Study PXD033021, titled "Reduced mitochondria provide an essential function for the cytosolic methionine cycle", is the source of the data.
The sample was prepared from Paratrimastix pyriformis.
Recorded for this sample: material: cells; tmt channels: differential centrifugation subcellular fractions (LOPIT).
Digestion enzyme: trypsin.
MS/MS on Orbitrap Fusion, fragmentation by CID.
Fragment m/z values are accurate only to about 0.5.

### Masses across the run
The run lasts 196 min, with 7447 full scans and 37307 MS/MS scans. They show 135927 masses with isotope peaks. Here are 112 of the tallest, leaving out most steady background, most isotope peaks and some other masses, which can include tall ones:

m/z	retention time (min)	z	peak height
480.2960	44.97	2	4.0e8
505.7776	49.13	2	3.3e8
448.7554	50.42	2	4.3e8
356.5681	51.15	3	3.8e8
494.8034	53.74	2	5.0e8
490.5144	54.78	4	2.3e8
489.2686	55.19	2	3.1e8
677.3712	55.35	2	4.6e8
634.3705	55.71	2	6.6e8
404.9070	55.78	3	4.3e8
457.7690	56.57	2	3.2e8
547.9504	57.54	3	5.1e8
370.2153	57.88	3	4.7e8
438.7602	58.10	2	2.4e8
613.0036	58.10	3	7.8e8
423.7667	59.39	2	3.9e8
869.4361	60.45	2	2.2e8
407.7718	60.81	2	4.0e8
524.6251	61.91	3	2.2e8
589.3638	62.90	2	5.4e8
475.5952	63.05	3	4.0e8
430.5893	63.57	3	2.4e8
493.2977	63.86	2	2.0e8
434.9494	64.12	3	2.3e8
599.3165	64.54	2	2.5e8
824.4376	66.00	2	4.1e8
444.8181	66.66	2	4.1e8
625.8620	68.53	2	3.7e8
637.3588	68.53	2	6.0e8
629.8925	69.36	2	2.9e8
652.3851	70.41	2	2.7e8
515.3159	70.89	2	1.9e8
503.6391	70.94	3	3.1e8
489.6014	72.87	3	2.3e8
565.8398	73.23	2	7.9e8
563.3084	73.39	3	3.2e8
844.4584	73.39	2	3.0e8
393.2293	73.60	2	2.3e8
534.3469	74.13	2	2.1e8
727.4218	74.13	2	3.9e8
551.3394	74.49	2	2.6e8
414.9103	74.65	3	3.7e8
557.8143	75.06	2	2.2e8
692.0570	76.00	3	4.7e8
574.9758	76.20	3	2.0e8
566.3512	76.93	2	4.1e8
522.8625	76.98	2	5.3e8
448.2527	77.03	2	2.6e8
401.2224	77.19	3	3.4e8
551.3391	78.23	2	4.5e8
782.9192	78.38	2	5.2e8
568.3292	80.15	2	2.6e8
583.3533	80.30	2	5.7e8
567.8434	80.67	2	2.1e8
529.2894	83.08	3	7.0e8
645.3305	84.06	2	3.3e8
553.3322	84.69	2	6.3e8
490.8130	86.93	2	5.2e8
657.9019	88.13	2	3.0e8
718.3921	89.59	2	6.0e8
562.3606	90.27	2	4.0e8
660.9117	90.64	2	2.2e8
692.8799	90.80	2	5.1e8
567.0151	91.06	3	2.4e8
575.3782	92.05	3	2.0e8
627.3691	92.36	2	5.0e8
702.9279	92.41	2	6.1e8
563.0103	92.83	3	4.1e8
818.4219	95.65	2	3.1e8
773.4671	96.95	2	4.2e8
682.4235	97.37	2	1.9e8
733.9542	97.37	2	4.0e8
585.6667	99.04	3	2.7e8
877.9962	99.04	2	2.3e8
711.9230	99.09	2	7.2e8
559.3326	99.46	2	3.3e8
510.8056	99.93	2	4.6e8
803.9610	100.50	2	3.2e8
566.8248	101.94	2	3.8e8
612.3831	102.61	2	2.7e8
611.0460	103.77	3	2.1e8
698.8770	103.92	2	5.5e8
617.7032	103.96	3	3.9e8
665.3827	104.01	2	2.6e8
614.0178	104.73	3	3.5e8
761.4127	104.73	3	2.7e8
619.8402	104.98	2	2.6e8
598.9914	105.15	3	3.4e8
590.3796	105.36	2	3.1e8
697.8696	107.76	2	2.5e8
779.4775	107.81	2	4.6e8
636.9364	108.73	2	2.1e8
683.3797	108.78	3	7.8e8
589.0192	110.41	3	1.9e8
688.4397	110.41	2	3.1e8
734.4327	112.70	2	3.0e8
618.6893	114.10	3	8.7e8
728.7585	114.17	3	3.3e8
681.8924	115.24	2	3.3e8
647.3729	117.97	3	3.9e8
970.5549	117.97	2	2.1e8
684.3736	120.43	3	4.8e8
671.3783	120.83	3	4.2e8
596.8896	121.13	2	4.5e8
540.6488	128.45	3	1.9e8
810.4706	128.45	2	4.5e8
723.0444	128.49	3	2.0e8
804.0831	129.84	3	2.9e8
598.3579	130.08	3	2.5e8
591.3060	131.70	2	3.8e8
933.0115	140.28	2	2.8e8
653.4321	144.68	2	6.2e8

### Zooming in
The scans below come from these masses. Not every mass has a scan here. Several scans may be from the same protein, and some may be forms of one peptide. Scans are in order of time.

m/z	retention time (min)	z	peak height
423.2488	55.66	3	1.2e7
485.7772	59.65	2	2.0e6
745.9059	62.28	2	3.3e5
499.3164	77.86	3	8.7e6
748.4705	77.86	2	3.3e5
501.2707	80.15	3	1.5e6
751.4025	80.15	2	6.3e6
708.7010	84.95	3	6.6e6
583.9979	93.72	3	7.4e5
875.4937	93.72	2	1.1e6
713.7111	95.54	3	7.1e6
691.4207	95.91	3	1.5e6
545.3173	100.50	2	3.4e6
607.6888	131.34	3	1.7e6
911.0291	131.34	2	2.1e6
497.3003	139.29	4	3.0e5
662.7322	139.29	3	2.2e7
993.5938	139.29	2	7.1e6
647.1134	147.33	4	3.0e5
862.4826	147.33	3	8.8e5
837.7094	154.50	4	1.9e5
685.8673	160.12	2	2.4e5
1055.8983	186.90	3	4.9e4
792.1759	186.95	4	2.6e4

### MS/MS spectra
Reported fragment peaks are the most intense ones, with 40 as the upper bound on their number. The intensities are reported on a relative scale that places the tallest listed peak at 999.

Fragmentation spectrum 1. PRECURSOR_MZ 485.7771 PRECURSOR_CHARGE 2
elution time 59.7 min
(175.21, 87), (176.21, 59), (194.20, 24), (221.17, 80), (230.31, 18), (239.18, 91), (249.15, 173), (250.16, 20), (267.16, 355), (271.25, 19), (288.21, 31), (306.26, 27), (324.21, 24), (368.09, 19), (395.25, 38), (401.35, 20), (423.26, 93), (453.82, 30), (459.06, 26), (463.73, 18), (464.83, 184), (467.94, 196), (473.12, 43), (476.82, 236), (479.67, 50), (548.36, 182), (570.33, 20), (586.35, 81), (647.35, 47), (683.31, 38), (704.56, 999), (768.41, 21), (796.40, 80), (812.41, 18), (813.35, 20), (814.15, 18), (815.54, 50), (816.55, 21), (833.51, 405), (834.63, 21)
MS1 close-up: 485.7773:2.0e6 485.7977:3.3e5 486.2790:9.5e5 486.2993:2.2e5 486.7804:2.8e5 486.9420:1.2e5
Interpreted peaks: 175.21 -> y1+ | 239.18 -> a2+ | 249.15 -> b2-H2O+ | 267.16 -> b2+ | 288.21 -> y2+ | 306.26 -> b3-H2O+ | 395.25 -> a4+ | 401.35 -> y3+ | 423.26 -> b4+ | 476.82 -> prec-H2O++ | 548.36 -> y4+ | 570.33 -> b5+ | 647.35 -> y5+ | 683.31 -> b6+ | 704.56 -> y6+ | 768.41 -> a7+ | 796.40 -> b7+ | 815.54 -> y7-H2O+ | 833.51 -> y7+ | 834.63 -> y7+ iso1
Peptide call: HEGVFILR (almost certain, 99%)
Protein: rRNA 2'-O-methyltransferase fibrillarin (PAPYR_3237, A0ABQ8UQ75)

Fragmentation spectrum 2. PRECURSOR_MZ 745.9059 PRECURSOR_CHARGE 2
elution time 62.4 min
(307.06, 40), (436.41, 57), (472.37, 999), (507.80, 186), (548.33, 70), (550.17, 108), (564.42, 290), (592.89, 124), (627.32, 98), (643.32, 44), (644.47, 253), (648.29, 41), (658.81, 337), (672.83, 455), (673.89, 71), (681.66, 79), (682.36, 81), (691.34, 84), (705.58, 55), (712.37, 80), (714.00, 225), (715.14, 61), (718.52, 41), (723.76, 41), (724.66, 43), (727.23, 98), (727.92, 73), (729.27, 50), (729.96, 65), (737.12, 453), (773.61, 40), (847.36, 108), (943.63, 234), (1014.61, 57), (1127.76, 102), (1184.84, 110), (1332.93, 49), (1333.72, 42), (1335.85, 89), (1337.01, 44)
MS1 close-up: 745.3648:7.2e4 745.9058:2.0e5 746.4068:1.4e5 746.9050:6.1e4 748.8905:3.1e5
Interpreted peaks: 307.06 -> y2+ | 472.37 -> b5++ | 507.80 -> b6++ | 548.33 -> y5+ | 564.42 -> b7++ | 592.89 -> b8++ | 644.47 -> b2+ | 672.83 -> b9++ | 724.66 -> b3-NH3+ | 737.12 -> prec-H2O++ | 847.36 -> y8+ | 943.63 -> b5+ | 1014.61 -> b6+ | 1127.76 -> b7+ | 1184.84 -> b8+
Peptide call: [TMT6plex]-GK[TMT6plex]PSDALGC[Carbamidomethyl]Q (almost certain, 99%)
Protein: E3 ubiquitin-protein ligase HECTD1 (PAPYR_9172, A0ABQ8UEP8)

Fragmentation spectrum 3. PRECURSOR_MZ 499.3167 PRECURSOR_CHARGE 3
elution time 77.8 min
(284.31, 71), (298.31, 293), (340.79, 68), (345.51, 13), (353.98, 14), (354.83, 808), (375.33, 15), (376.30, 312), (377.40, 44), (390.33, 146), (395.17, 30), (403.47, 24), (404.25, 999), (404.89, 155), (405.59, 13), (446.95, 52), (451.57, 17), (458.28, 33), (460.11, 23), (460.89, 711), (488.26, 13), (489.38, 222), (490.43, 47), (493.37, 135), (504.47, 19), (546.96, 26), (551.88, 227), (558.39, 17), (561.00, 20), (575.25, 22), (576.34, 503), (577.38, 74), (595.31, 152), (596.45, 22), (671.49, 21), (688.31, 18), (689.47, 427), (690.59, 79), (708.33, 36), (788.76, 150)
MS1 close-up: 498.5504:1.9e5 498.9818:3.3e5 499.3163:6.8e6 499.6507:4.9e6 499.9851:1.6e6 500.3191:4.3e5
Interpreted peaks: 298.31 -> b4++ | 354.83 -> b5++ | 376.30 -> y1+ | 377.40 -> y1+ iso1 | 404.25 -> b6++ | 458.28 -> b3+ | 460.89 -> b7++ | 489.38 -> y2+ | 490.43 -> y2+ iso1 | 493.37 -> prec-H2O+++ | 551.88 -> b9-H2O++ | 561.00 -> b9++ | 576.34 -> y3+ | 595.31 -> b4+ | 596.45 -> b4+ iso1 | 671.49 -> y4-H2O+ | 689.47 -> y4+ | 690.59 -> y4+ iso1 | 708.33 -> b5+
Peptide call: [TMT6plex]-NGGHLVLSIK[TMT6plex] (almost certain, 99%)
Protein: rRNA 2'-O-methyltransferase fibrillarin (PAPYR_3237, A0ABQ8UQ75)

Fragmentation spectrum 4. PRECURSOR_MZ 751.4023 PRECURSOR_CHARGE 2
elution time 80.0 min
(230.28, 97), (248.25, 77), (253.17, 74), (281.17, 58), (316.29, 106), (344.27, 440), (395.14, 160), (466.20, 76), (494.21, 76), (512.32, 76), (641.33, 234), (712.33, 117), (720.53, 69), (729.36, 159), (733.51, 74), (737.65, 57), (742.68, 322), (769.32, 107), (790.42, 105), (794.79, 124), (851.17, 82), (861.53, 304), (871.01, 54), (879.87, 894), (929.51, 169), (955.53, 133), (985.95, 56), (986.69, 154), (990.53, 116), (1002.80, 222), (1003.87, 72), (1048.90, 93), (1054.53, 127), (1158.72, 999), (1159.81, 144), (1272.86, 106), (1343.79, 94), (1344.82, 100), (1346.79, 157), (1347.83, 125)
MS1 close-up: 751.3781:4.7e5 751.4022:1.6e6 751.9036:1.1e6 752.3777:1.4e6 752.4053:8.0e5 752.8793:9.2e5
Interpreted peaks: 316.29 -> a1+ | 344.27 -> b1+ | 494.21 -> b3-H2O+ | 512.32 -> b3+ | 641.33 -> b4+ | 712.33 -> b5+ | 733.51 -> y6+ | 742.68 -> prec-H2O++ | 769.32 -> b6+ | 790.42 -> y7+ | 861.53 -> y8+ | 955.53 -> b7+ | 990.53 -> y9+ | 1054.53 -> b8+ | 1158.72 -> y11+ | 1159.81 -> y11+ iso1
Peptide call: [TMT6plex]-NPAEAGWVTATR (almost certain, 99%)
Protein: E3 ubiquitin-protein ligase HECTD1 (PAPYR_9172, A0ABQ8UEP8)

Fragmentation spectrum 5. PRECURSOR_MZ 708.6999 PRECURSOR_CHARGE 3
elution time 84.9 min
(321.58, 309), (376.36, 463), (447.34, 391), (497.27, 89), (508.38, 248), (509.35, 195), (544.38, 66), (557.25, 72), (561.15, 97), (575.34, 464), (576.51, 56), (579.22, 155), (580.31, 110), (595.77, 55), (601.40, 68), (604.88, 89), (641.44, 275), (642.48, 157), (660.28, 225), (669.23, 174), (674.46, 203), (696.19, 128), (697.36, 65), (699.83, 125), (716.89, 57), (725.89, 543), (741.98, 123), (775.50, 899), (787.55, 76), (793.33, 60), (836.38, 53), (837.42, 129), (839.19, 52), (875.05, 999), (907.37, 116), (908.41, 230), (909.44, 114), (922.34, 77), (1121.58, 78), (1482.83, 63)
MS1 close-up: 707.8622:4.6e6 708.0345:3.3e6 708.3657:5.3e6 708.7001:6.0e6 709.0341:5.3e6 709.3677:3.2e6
Interpreted peaks: 376.36 -> y1+ | 447.34 -> y2+ | 497.27 -> b7++ | 544.38 -> b3+ | 561.15 -> b8++ | 575.34 -> y3+ | 576.51 -> y3+ iso1 | 595.77 -> b9-H2O++ | 604.88 -> b9++ | 660.28 -> b10-H2O++ | 669.23 -> b10++ | 674.46 -> y4+ | 716.89 -> b11-H2O++ | 725.89 -> b11++ | 775.50 -> b12++ | 787.55 -> y5+ | 875.05 -> b14++ | 922.34 -> b6+ | 1121.58 -> b8+
Peptide call: [TMT6plex]-AQDC[Carbamidomethyl]SMAQSELVQAK[TMT6plex] (almost certain, 99%)
Protein: E3 ubiquitin-protein ligase HECTD1 (PAPYR_9172, A0ABQ8UEP8)

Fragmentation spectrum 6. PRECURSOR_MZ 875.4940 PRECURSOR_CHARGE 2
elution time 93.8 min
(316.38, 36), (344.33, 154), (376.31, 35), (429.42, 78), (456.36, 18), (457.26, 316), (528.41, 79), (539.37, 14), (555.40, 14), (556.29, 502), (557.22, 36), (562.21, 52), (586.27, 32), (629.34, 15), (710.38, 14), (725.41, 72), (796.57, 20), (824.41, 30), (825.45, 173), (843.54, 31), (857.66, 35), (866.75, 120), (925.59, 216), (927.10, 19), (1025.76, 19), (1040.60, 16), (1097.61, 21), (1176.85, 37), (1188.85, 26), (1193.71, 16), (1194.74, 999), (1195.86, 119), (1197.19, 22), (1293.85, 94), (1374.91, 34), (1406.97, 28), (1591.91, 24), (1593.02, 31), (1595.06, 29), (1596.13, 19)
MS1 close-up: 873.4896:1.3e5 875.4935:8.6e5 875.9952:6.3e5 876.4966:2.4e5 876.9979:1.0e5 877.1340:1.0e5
Interpreted peaks: 316.38 -> a1+ | 344.33 -> b1+ | 376.31 -> y1+ | 429.42 -> a2+ | 457.26 -> b2+ | 528.41 -> a3+ | 539.37 -> b3-NH3+ | 556.29 -> b3+ | 557.22 -> b3+ iso1 | 562.21 -> y3+ | 710.38 -> b5+ | 725.41 -> y4+ | 824.41 -> y5+ | 825.45 -> b6+ | 866.75 -> prec-H2O++ | 925.59 -> y6+ | 1097.61 -> y8+ | 1188.85 -> b9+ | 1194.74 -> y9+ | 1195.86 -> y9+ iso1 | 1293.85 -> y10+ | 1374.91 -> b11+ | 1406.97 -> y11+
Peptide call: [TMT6plex]-NLVPGDTVYGEK[TMT6plex] (almost certain, 99%)
Protein: rRNA 2'-O-methyltransferase fibrillarin (PAPYR_3237, A0ABQ8UQ75)

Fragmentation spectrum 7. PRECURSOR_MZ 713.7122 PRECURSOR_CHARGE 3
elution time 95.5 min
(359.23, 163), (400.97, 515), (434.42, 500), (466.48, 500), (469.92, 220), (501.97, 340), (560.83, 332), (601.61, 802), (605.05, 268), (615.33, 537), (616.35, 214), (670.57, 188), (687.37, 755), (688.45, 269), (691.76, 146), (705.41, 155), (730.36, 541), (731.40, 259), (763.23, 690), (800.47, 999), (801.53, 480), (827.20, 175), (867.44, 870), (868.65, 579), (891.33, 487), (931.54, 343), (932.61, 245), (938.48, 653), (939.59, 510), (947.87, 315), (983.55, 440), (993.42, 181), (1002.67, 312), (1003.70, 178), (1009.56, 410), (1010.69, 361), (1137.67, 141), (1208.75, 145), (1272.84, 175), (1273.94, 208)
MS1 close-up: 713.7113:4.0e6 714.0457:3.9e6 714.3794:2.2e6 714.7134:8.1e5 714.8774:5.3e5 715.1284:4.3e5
Interpreted peaks: 359.23 -> y3+ or b1+ | 434.42 -> y7++ | 469.92 -> y8++ | 601.61 -> b9++ | 605.05 -> y11++ | 615.33 -> y5+ | 616.35 -> y5+ iso1 | 670.57 -> y12++ | 687.37 -> b4+ | 688.45 -> b4+ iso1 | 705.41 -> b11++ | 730.36 -> y6+ | 731.40 -> y6+ iso1 | 763.23 -> b12++ | 800.47 -> b5+ | 801.53 -> b5+ iso1 | 827.20 -> b13++ | 867.44 -> y7+ | 891.33 -> y16++ or b14++ | 931.54 -> b6+ | 932.61 -> b6+ iso1 | 938.48 -> y8+ | 947.87 -> b15++ | 1002.67 -> b7+ | 1003.70 -> b7+ iso1 | 1009.56 -> y9+ | 1137.67 -> y10+ | 1208.75 -> y11+
Peptide call: [TMT6plex]-EVTQLMAQAAHDQQLAR (almost certain, 99%)
Protein: E3 ubiquitin-protein ligase HECTD1 (PAPYR_9172, A0ABQ8UEP8)

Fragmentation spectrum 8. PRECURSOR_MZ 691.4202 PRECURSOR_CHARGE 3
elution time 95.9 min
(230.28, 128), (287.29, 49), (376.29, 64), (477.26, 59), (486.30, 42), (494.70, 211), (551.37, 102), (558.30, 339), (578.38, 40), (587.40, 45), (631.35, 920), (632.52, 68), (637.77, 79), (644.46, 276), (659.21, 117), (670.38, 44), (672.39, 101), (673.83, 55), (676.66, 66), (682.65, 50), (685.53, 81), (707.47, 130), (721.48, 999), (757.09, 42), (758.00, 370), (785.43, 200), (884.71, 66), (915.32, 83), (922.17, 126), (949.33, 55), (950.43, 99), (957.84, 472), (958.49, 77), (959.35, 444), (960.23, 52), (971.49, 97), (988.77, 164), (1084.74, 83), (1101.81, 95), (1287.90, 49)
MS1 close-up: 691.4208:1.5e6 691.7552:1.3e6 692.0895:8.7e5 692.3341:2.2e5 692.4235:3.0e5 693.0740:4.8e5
Interpreted peaks: 287.29 -> b1+ | 376.29 -> y1+ | 486.30 -> b7++ | 551.37 -> y6++ | 558.30 -> b4+ | 631.35 -> y4+ | 632.52 -> y4+ iso1 | 644.46 -> y7++ | 672.39 -> b5+ | 685.53 -> prec-H2O+++ | 721.48 -> b9++ | 758.00 -> y9++ | 785.43 -> b6+ | 884.71 -> y12-H2O++ | 971.49 -> b7+ | 988.77 -> y5+ | 1084.74 -> y6-NH3+ or b8+ | 1101.81 -> y6+ | 1287.90 -> y7+
Peptide call: [TMT6plex]-GGVDNIWIK[TMT6plex]PGTK[TMT6plex] (almost certain, 99%)
Protein: rRNA 2'-O-methyltransferase fibrillarin (PAPYR_3237, A0ABQ8UQ75)

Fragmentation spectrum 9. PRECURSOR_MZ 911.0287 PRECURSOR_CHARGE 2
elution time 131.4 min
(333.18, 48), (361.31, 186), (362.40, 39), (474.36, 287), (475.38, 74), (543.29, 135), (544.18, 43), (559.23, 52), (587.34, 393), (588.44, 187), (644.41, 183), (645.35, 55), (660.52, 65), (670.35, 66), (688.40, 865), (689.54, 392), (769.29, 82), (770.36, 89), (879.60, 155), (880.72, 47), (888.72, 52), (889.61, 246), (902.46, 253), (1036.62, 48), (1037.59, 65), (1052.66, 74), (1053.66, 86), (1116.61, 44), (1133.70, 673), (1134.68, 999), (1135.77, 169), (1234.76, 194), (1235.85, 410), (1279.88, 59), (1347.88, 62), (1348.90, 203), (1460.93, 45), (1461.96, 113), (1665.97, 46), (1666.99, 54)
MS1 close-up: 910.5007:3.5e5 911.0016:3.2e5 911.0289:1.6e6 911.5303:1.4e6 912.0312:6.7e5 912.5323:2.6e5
Interpreted peaks: 333.18 -> a1+ | 361.31 -> b1+ | 362.40 -> b1+ iso1 | 474.36 -> b2+ | 475.38 -> b2+ iso1 | 543.29 -> y5+ | 544.18 -> y5+ iso1 | 559.23 -> a3+ | 587.34 -> b3+ | 588.44 -> b3+ iso1 | 660.52 -> a4+ | 670.35 -> b4-H2O+ | 688.40 -> b4+ | 689.54 -> b4+ iso1 | 769.29 -> y7+ | 1036.62 -> y10+ | 1052.66 -> b8+ | 1116.61 -> y11-NH3+ | 1133.70 -> y11+ | 1234.76 -> y12+ | 1347.88 -> y13+ | 1460.93 -> y14+
Peptide call: [TMT6plex]-MLLTPPAVPEGLTPR (almost certain, 98%)
Protein: E3 ubiquitin-protein ligase HECTD1 (PAPYR_9172, A0ABQ8UEP8)

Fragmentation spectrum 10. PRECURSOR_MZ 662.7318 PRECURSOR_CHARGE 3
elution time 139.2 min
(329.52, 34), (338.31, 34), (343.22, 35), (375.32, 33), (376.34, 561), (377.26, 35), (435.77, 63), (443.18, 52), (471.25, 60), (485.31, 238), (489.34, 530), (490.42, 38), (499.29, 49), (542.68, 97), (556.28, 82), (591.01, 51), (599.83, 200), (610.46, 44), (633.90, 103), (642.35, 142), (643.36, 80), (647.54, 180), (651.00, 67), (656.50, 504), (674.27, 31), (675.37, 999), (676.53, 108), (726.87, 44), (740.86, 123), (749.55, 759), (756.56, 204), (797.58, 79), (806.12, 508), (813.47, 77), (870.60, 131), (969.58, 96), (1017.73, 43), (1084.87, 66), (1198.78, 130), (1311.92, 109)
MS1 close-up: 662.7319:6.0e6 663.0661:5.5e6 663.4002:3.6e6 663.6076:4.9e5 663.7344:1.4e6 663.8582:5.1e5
Interpreted peaks: 338.31 -> y3++ | 343.22 -> b1+ | 376.34 -> y1+ | 377.26 -> y1+ iso1 | 435.77 -> b8++ | 471.25 -> b3+ | 485.31 -> b9++ | 489.34 -> y2+ | 490.42 -> y2+ iso1 | 542.68 -> b10++ or b4+ | 591.01 -> b11-H2O++ | 599.83 -> b11++ | 647.54 -> b12-H2O++ | 656.50 -> b12++ | 675.37 -> y3+ | 676.53 -> y3+ iso1 | 749.55 -> b13++ | 756.56 -> b6+ | 806.12 -> b14++ | 813.47 -> b7+ | 870.60 -> b8+ | 969.58 -> b9+ | 1017.73 -> y6+ | 1084.87 -> b10+ | 1198.78 -> b11+ | 1311.92 -> b12+
Peptide call: [TMT6plex]-LGAATLGGVDNIWIK[TMT6plex] (almost certain, 99%)
Protein: rRNA 2'-O-methyltransferase fibrillarin (PAPYR_3237, A0ABQ8UQ75)

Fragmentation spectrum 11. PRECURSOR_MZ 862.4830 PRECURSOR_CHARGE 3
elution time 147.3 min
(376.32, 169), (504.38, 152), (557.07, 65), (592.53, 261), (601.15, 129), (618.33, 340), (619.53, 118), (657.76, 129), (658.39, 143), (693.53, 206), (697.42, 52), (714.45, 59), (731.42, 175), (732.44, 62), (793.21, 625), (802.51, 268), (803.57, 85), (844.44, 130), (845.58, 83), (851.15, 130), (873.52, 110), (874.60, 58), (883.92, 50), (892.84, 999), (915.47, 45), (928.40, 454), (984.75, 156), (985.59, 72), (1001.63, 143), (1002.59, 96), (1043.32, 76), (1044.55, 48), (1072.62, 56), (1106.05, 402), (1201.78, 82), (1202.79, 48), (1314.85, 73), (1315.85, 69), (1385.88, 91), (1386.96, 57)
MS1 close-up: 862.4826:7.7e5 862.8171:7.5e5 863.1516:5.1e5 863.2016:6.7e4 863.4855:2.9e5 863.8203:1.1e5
Interpreted peaks: 376.32 -> y1+ | 504.38 -> y2+ | 592.53 -> b10-H2O++ | 601.15 -> y9++ or b10++ | 618.33 -> y3+ | 657.76 -> b11++ | 658.39 -> b4+ | 714.45 -> y4-NH3+ | 731.42 -> y4+ | 732.44 -> y4+ iso1 | 793.21 -> b14++ | 802.51 -> y5+ | 803.57 -> y5+ iso1 | 844.44 -> b6+ | 845.58 -> b6+ iso1 | 873.52 -> y6+ | 874.60 -> y6+ iso1 | 892.84 -> b16++ | 915.47 -> b7+ | 928.40 -> b17++ | 984.75 -> b18++ | 1001.63 -> y7+ | 1002.59 -> y7+ iso1 | 1072.62 -> y8+ | 1106.05 -> b20++ | 1201.78 -> b10+ | 1202.79 -> b10+ iso1 | 1314.85 -> b11+ | 1315.85 -> b11+ iso1 | 1385.88 -> b12+ | 1386.96 -> b12+ iso1
Peptide call: [TMT6plex]-AEDLSVAQSALAQAQAALNQK[TMT6plex] (almost certain, 99%)
Protein: E3 ubiquitin-protein ligase HECTD1 (PAPYR_9172, A0ABQ8UEP8)

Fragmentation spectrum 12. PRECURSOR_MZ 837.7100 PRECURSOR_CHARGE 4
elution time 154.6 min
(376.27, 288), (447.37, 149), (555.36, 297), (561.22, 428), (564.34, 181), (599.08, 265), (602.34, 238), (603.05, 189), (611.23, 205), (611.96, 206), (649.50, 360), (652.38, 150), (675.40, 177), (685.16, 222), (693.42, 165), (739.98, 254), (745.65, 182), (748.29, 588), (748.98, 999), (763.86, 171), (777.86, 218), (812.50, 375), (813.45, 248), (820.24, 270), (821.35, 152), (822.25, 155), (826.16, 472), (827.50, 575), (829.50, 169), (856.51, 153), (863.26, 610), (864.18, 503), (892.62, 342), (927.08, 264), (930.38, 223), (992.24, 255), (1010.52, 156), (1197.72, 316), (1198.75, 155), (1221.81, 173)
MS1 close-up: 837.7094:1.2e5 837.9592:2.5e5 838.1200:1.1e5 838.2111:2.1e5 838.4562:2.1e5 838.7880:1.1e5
Interpreted peaks: 376.27 -> y1+ | 447.37 -> y2+ | 561.22 -> y3+ | 745.65 -> y5+ | 748.29 -> y12++ | 812.50 -> y13++ | 827.50 -> b13++ | 863.26 -> b14++ | 892.62 -> b6+ | 927.08 -> b15++ | 1221.81 -> b9+
Peptide call: [TMT6plex]-M[Oxidation]LVGM[Oxidation]VDTIFADVAQPNQAQIVAINAK[TMT6plex] (highly likely, 90%)
Protein: rRNA 2'-O-methyltransferase fibrillarin (PAPYR_3237, A0ABQ8UQ75)

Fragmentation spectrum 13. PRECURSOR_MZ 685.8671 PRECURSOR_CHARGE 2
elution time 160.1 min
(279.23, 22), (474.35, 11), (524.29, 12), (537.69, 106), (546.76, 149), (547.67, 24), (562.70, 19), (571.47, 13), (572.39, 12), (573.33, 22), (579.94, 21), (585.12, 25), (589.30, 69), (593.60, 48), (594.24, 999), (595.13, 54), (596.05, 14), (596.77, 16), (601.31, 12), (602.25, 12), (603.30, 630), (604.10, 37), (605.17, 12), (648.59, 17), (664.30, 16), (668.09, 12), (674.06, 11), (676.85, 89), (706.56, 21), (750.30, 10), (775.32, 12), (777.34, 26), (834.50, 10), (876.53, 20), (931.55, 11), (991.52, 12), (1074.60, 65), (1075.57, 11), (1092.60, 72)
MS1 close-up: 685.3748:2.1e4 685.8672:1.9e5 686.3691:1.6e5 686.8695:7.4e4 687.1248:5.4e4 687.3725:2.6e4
Interpreted peaks: 279.23 -> y2+ | 573.33 -> b3+ | 594.24 -> y5+ | 595.13 -> y5+ iso1 | 676.85 -> prec-H2O++ | 777.34 -> b5+ | 876.53 -> b6+ | 991.52 -> b7+ | 1074.60 -> b8-H2O+ | 1075.57 -> b8-H2O+ iso1 | 1092.60 -> b8+
Peptide call: [TMT6plex]-MLVGM[Oxidation]VDTIF (more likely than not, 80%); else [TMT6plex]-M[Oxidation]LVGMVDTIF (less likely, 20%)
Protein: rRNA 2'-O-methyltransferase fibrillarin (PAPYR_3237, A0ABQ8UQ75)

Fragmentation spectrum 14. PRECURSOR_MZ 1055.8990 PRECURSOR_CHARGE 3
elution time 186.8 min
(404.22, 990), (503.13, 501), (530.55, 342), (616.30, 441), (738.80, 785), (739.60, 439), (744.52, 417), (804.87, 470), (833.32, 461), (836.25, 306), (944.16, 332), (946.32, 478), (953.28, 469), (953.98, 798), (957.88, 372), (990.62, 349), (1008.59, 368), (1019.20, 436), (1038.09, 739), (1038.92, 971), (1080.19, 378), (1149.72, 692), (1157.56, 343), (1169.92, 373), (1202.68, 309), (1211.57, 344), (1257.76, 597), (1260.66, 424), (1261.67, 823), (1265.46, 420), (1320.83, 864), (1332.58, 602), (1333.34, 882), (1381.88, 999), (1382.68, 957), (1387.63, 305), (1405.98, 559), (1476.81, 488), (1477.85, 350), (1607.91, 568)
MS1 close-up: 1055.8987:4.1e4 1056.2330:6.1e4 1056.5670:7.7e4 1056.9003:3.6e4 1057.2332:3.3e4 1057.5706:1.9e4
Interpreted peaks: 404.22 -> y3+ | 503.13 -> y4+ | 616.30 -> y5+ | 744.52 -> y6+ | 804.87 -> b13++ | 1202.68 -> b21-H2O++ | 1211.57 -> b21++ | 1257.76 -> y11+ | 1260.66 -> y23++ | 1332.58 -> b23++ | 1381.88 -> b24++ | 1476.81 -> b12+ | 1477.85 -> b12+ iso1 | 1607.91 -> b13+
Peptide call: [TMT6plex]-LTSDLATFQAQAMSTINSLQAQLVQTR (highly likely, 90%)
Protein: E3 ubiquitin-protein ligase HECTD1 (PAPYR_9172, A0ABQ8UEP8)

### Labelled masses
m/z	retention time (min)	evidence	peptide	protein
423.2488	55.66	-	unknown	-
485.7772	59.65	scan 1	HEGVFILR	rRNA 2'-O-methyltransferase fibrillarin (A0ABQ8UQ75)
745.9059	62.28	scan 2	[TMT6plex]-GK[TMT6plex]PSDALGC[Carbamidomethyl]Q	E3 ubiquitin-protein ligase HECTD1 (A0ABQ8UEP8)
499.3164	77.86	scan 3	[TMT6plex]-NGGHLVLSIK[TMT6plex]	rRNA 2'-O-methyltransferase fibrillarin (A0ABQ8UQ75)
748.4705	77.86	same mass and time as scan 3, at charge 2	[TMT6plex]-NGGHLVLSIK[TMT6plex]	rRNA 2'-O-methyltransferase fibrillarin (A0ABQ8UQ75)
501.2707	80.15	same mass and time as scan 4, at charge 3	[TMT6plex]-NPAEAGWVTATR	E3 ubiquitin-protein ligase HECTD1 (A0ABQ8UEP8)
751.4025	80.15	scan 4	[TMT6plex]-NPAEAGWVTATR	E3 ubiquitin-protein ligase HECTD1 (A0ABQ8UEP8)
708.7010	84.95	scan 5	[TMT6plex]-AQDC[Carbamidomethyl]SMAQSELVQAK[TMT6plex]	E3 ubiquitin-protein ligase HECTD1 (A0ABQ8UEP8)
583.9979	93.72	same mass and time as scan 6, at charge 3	[TMT6plex]-NLVPGDTVYGEK[TMT6plex]	rRNA 2'-O-methyltransferase fibrillarin (A0ABQ8UQ75)
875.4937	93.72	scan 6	[TMT6plex]-NLVPGDTVYGEK[TMT6plex]	rRNA 2'-O-methyltransferase fibrillarin (A0ABQ8UQ75)
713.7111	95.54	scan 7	[TMT6plex]-EVTQLMAQAAHDQQLAR	E3 ubiquitin-protein ligase HECTD1 (A0ABQ8UEP8)
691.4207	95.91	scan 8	[TMT6plex]-GGVDNIWIK[TMT6plex]PGTK[TMT6plex]	rRNA 2'-O-methyltransferase fibrillarin (A0ABQ8UQ75)
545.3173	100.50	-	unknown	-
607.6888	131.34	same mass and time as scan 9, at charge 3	[TMT6plex]-MLLTPPAVPEGLTPR	E3 ubiquitin-protein ligase HECTD1 (A0ABQ8UEP8)
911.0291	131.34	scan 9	[TMT6plex]-MLLTPPAVPEGLTPR	E3 ubiquitin-protein ligase HECTD1 (A0ABQ8UEP8)
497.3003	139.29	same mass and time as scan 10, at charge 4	[TMT6plex]-LGAATLGGVDNIWIK[TMT6plex]	rRNA 2'-O-methyltransferase fibrillarin (A0ABQ8UQ75)
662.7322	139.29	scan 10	[TMT6plex]-LGAATLGGVDNIWIK[TMT6plex]	rRNA 2'-O-methyltransferase fibrillarin (A0ABQ8UQ75)
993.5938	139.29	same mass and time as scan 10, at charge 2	[TMT6plex]-LGAATLGGVDNIWIK[TMT6plex]	rRNA 2'-O-methyltransferase fibrillarin (A0ABQ8UQ75)
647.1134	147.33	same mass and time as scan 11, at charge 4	[TMT6plex]-AEDLSVAQSALAQAQAALNQK[TMT6plex]	E3 ubiquitin-protein ligase HECTD1 (A0ABQ8UEP8)
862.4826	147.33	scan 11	[TMT6plex]-AEDLSVAQSALAQAQAALNQK[TMT6plex]	E3 ubiquitin-protein ligase HECTD1 (A0ABQ8UEP8)
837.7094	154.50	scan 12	[TMT6plex]-M[Oxidation]LVGM[Oxidation]VDTIFADVAQPNQAQIVAINAK[TMT6plex]	rRNA 2'-O-methyltransferase fibrillarin (A0ABQ8UQ75)
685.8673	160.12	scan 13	[TMT6plex]-MLVGM[Oxidation]VDTIF (site uncertain)	rRNA 2'-O-methyltransferase fibrillarin (A0ABQ8UQ75)
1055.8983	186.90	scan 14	[TMT6plex]-LTSDLATFQAQAMSTINSLQAQLVQTR	E3 ubiquitin-protein ligase HECTD1 (A0ABQ8UEP8)
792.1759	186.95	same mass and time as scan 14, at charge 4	[TMT6plex]-LTSDLATFQAQAMSTINSLQAQLVQTR	E3 ubiquitin-protein ligase HECTD1 (A0ABQ8UEP8)

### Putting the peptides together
- Scans 1, 3, 6, 8, 10, 12 and 13: 7 peptides of rRNA 2'-O-methyltransferase fibrillarin (PAPYR_3237, A0ABQ8UQ75). These scans cover residues 80-87, 97-108, 134-152, 215-241 and 246-255 of its 317 residues.
- Scans 2, 4, 5, 7, 9, 11 and 14: 7 peptides of E3 ubiquitin-protein ligase HECTD1 (PAPYR_9172, A0ABQ8UEP8). These scans cover residues 130-156, 298-314, 348-383, 453-467, 612-623 and 633-642 of its 794 residues.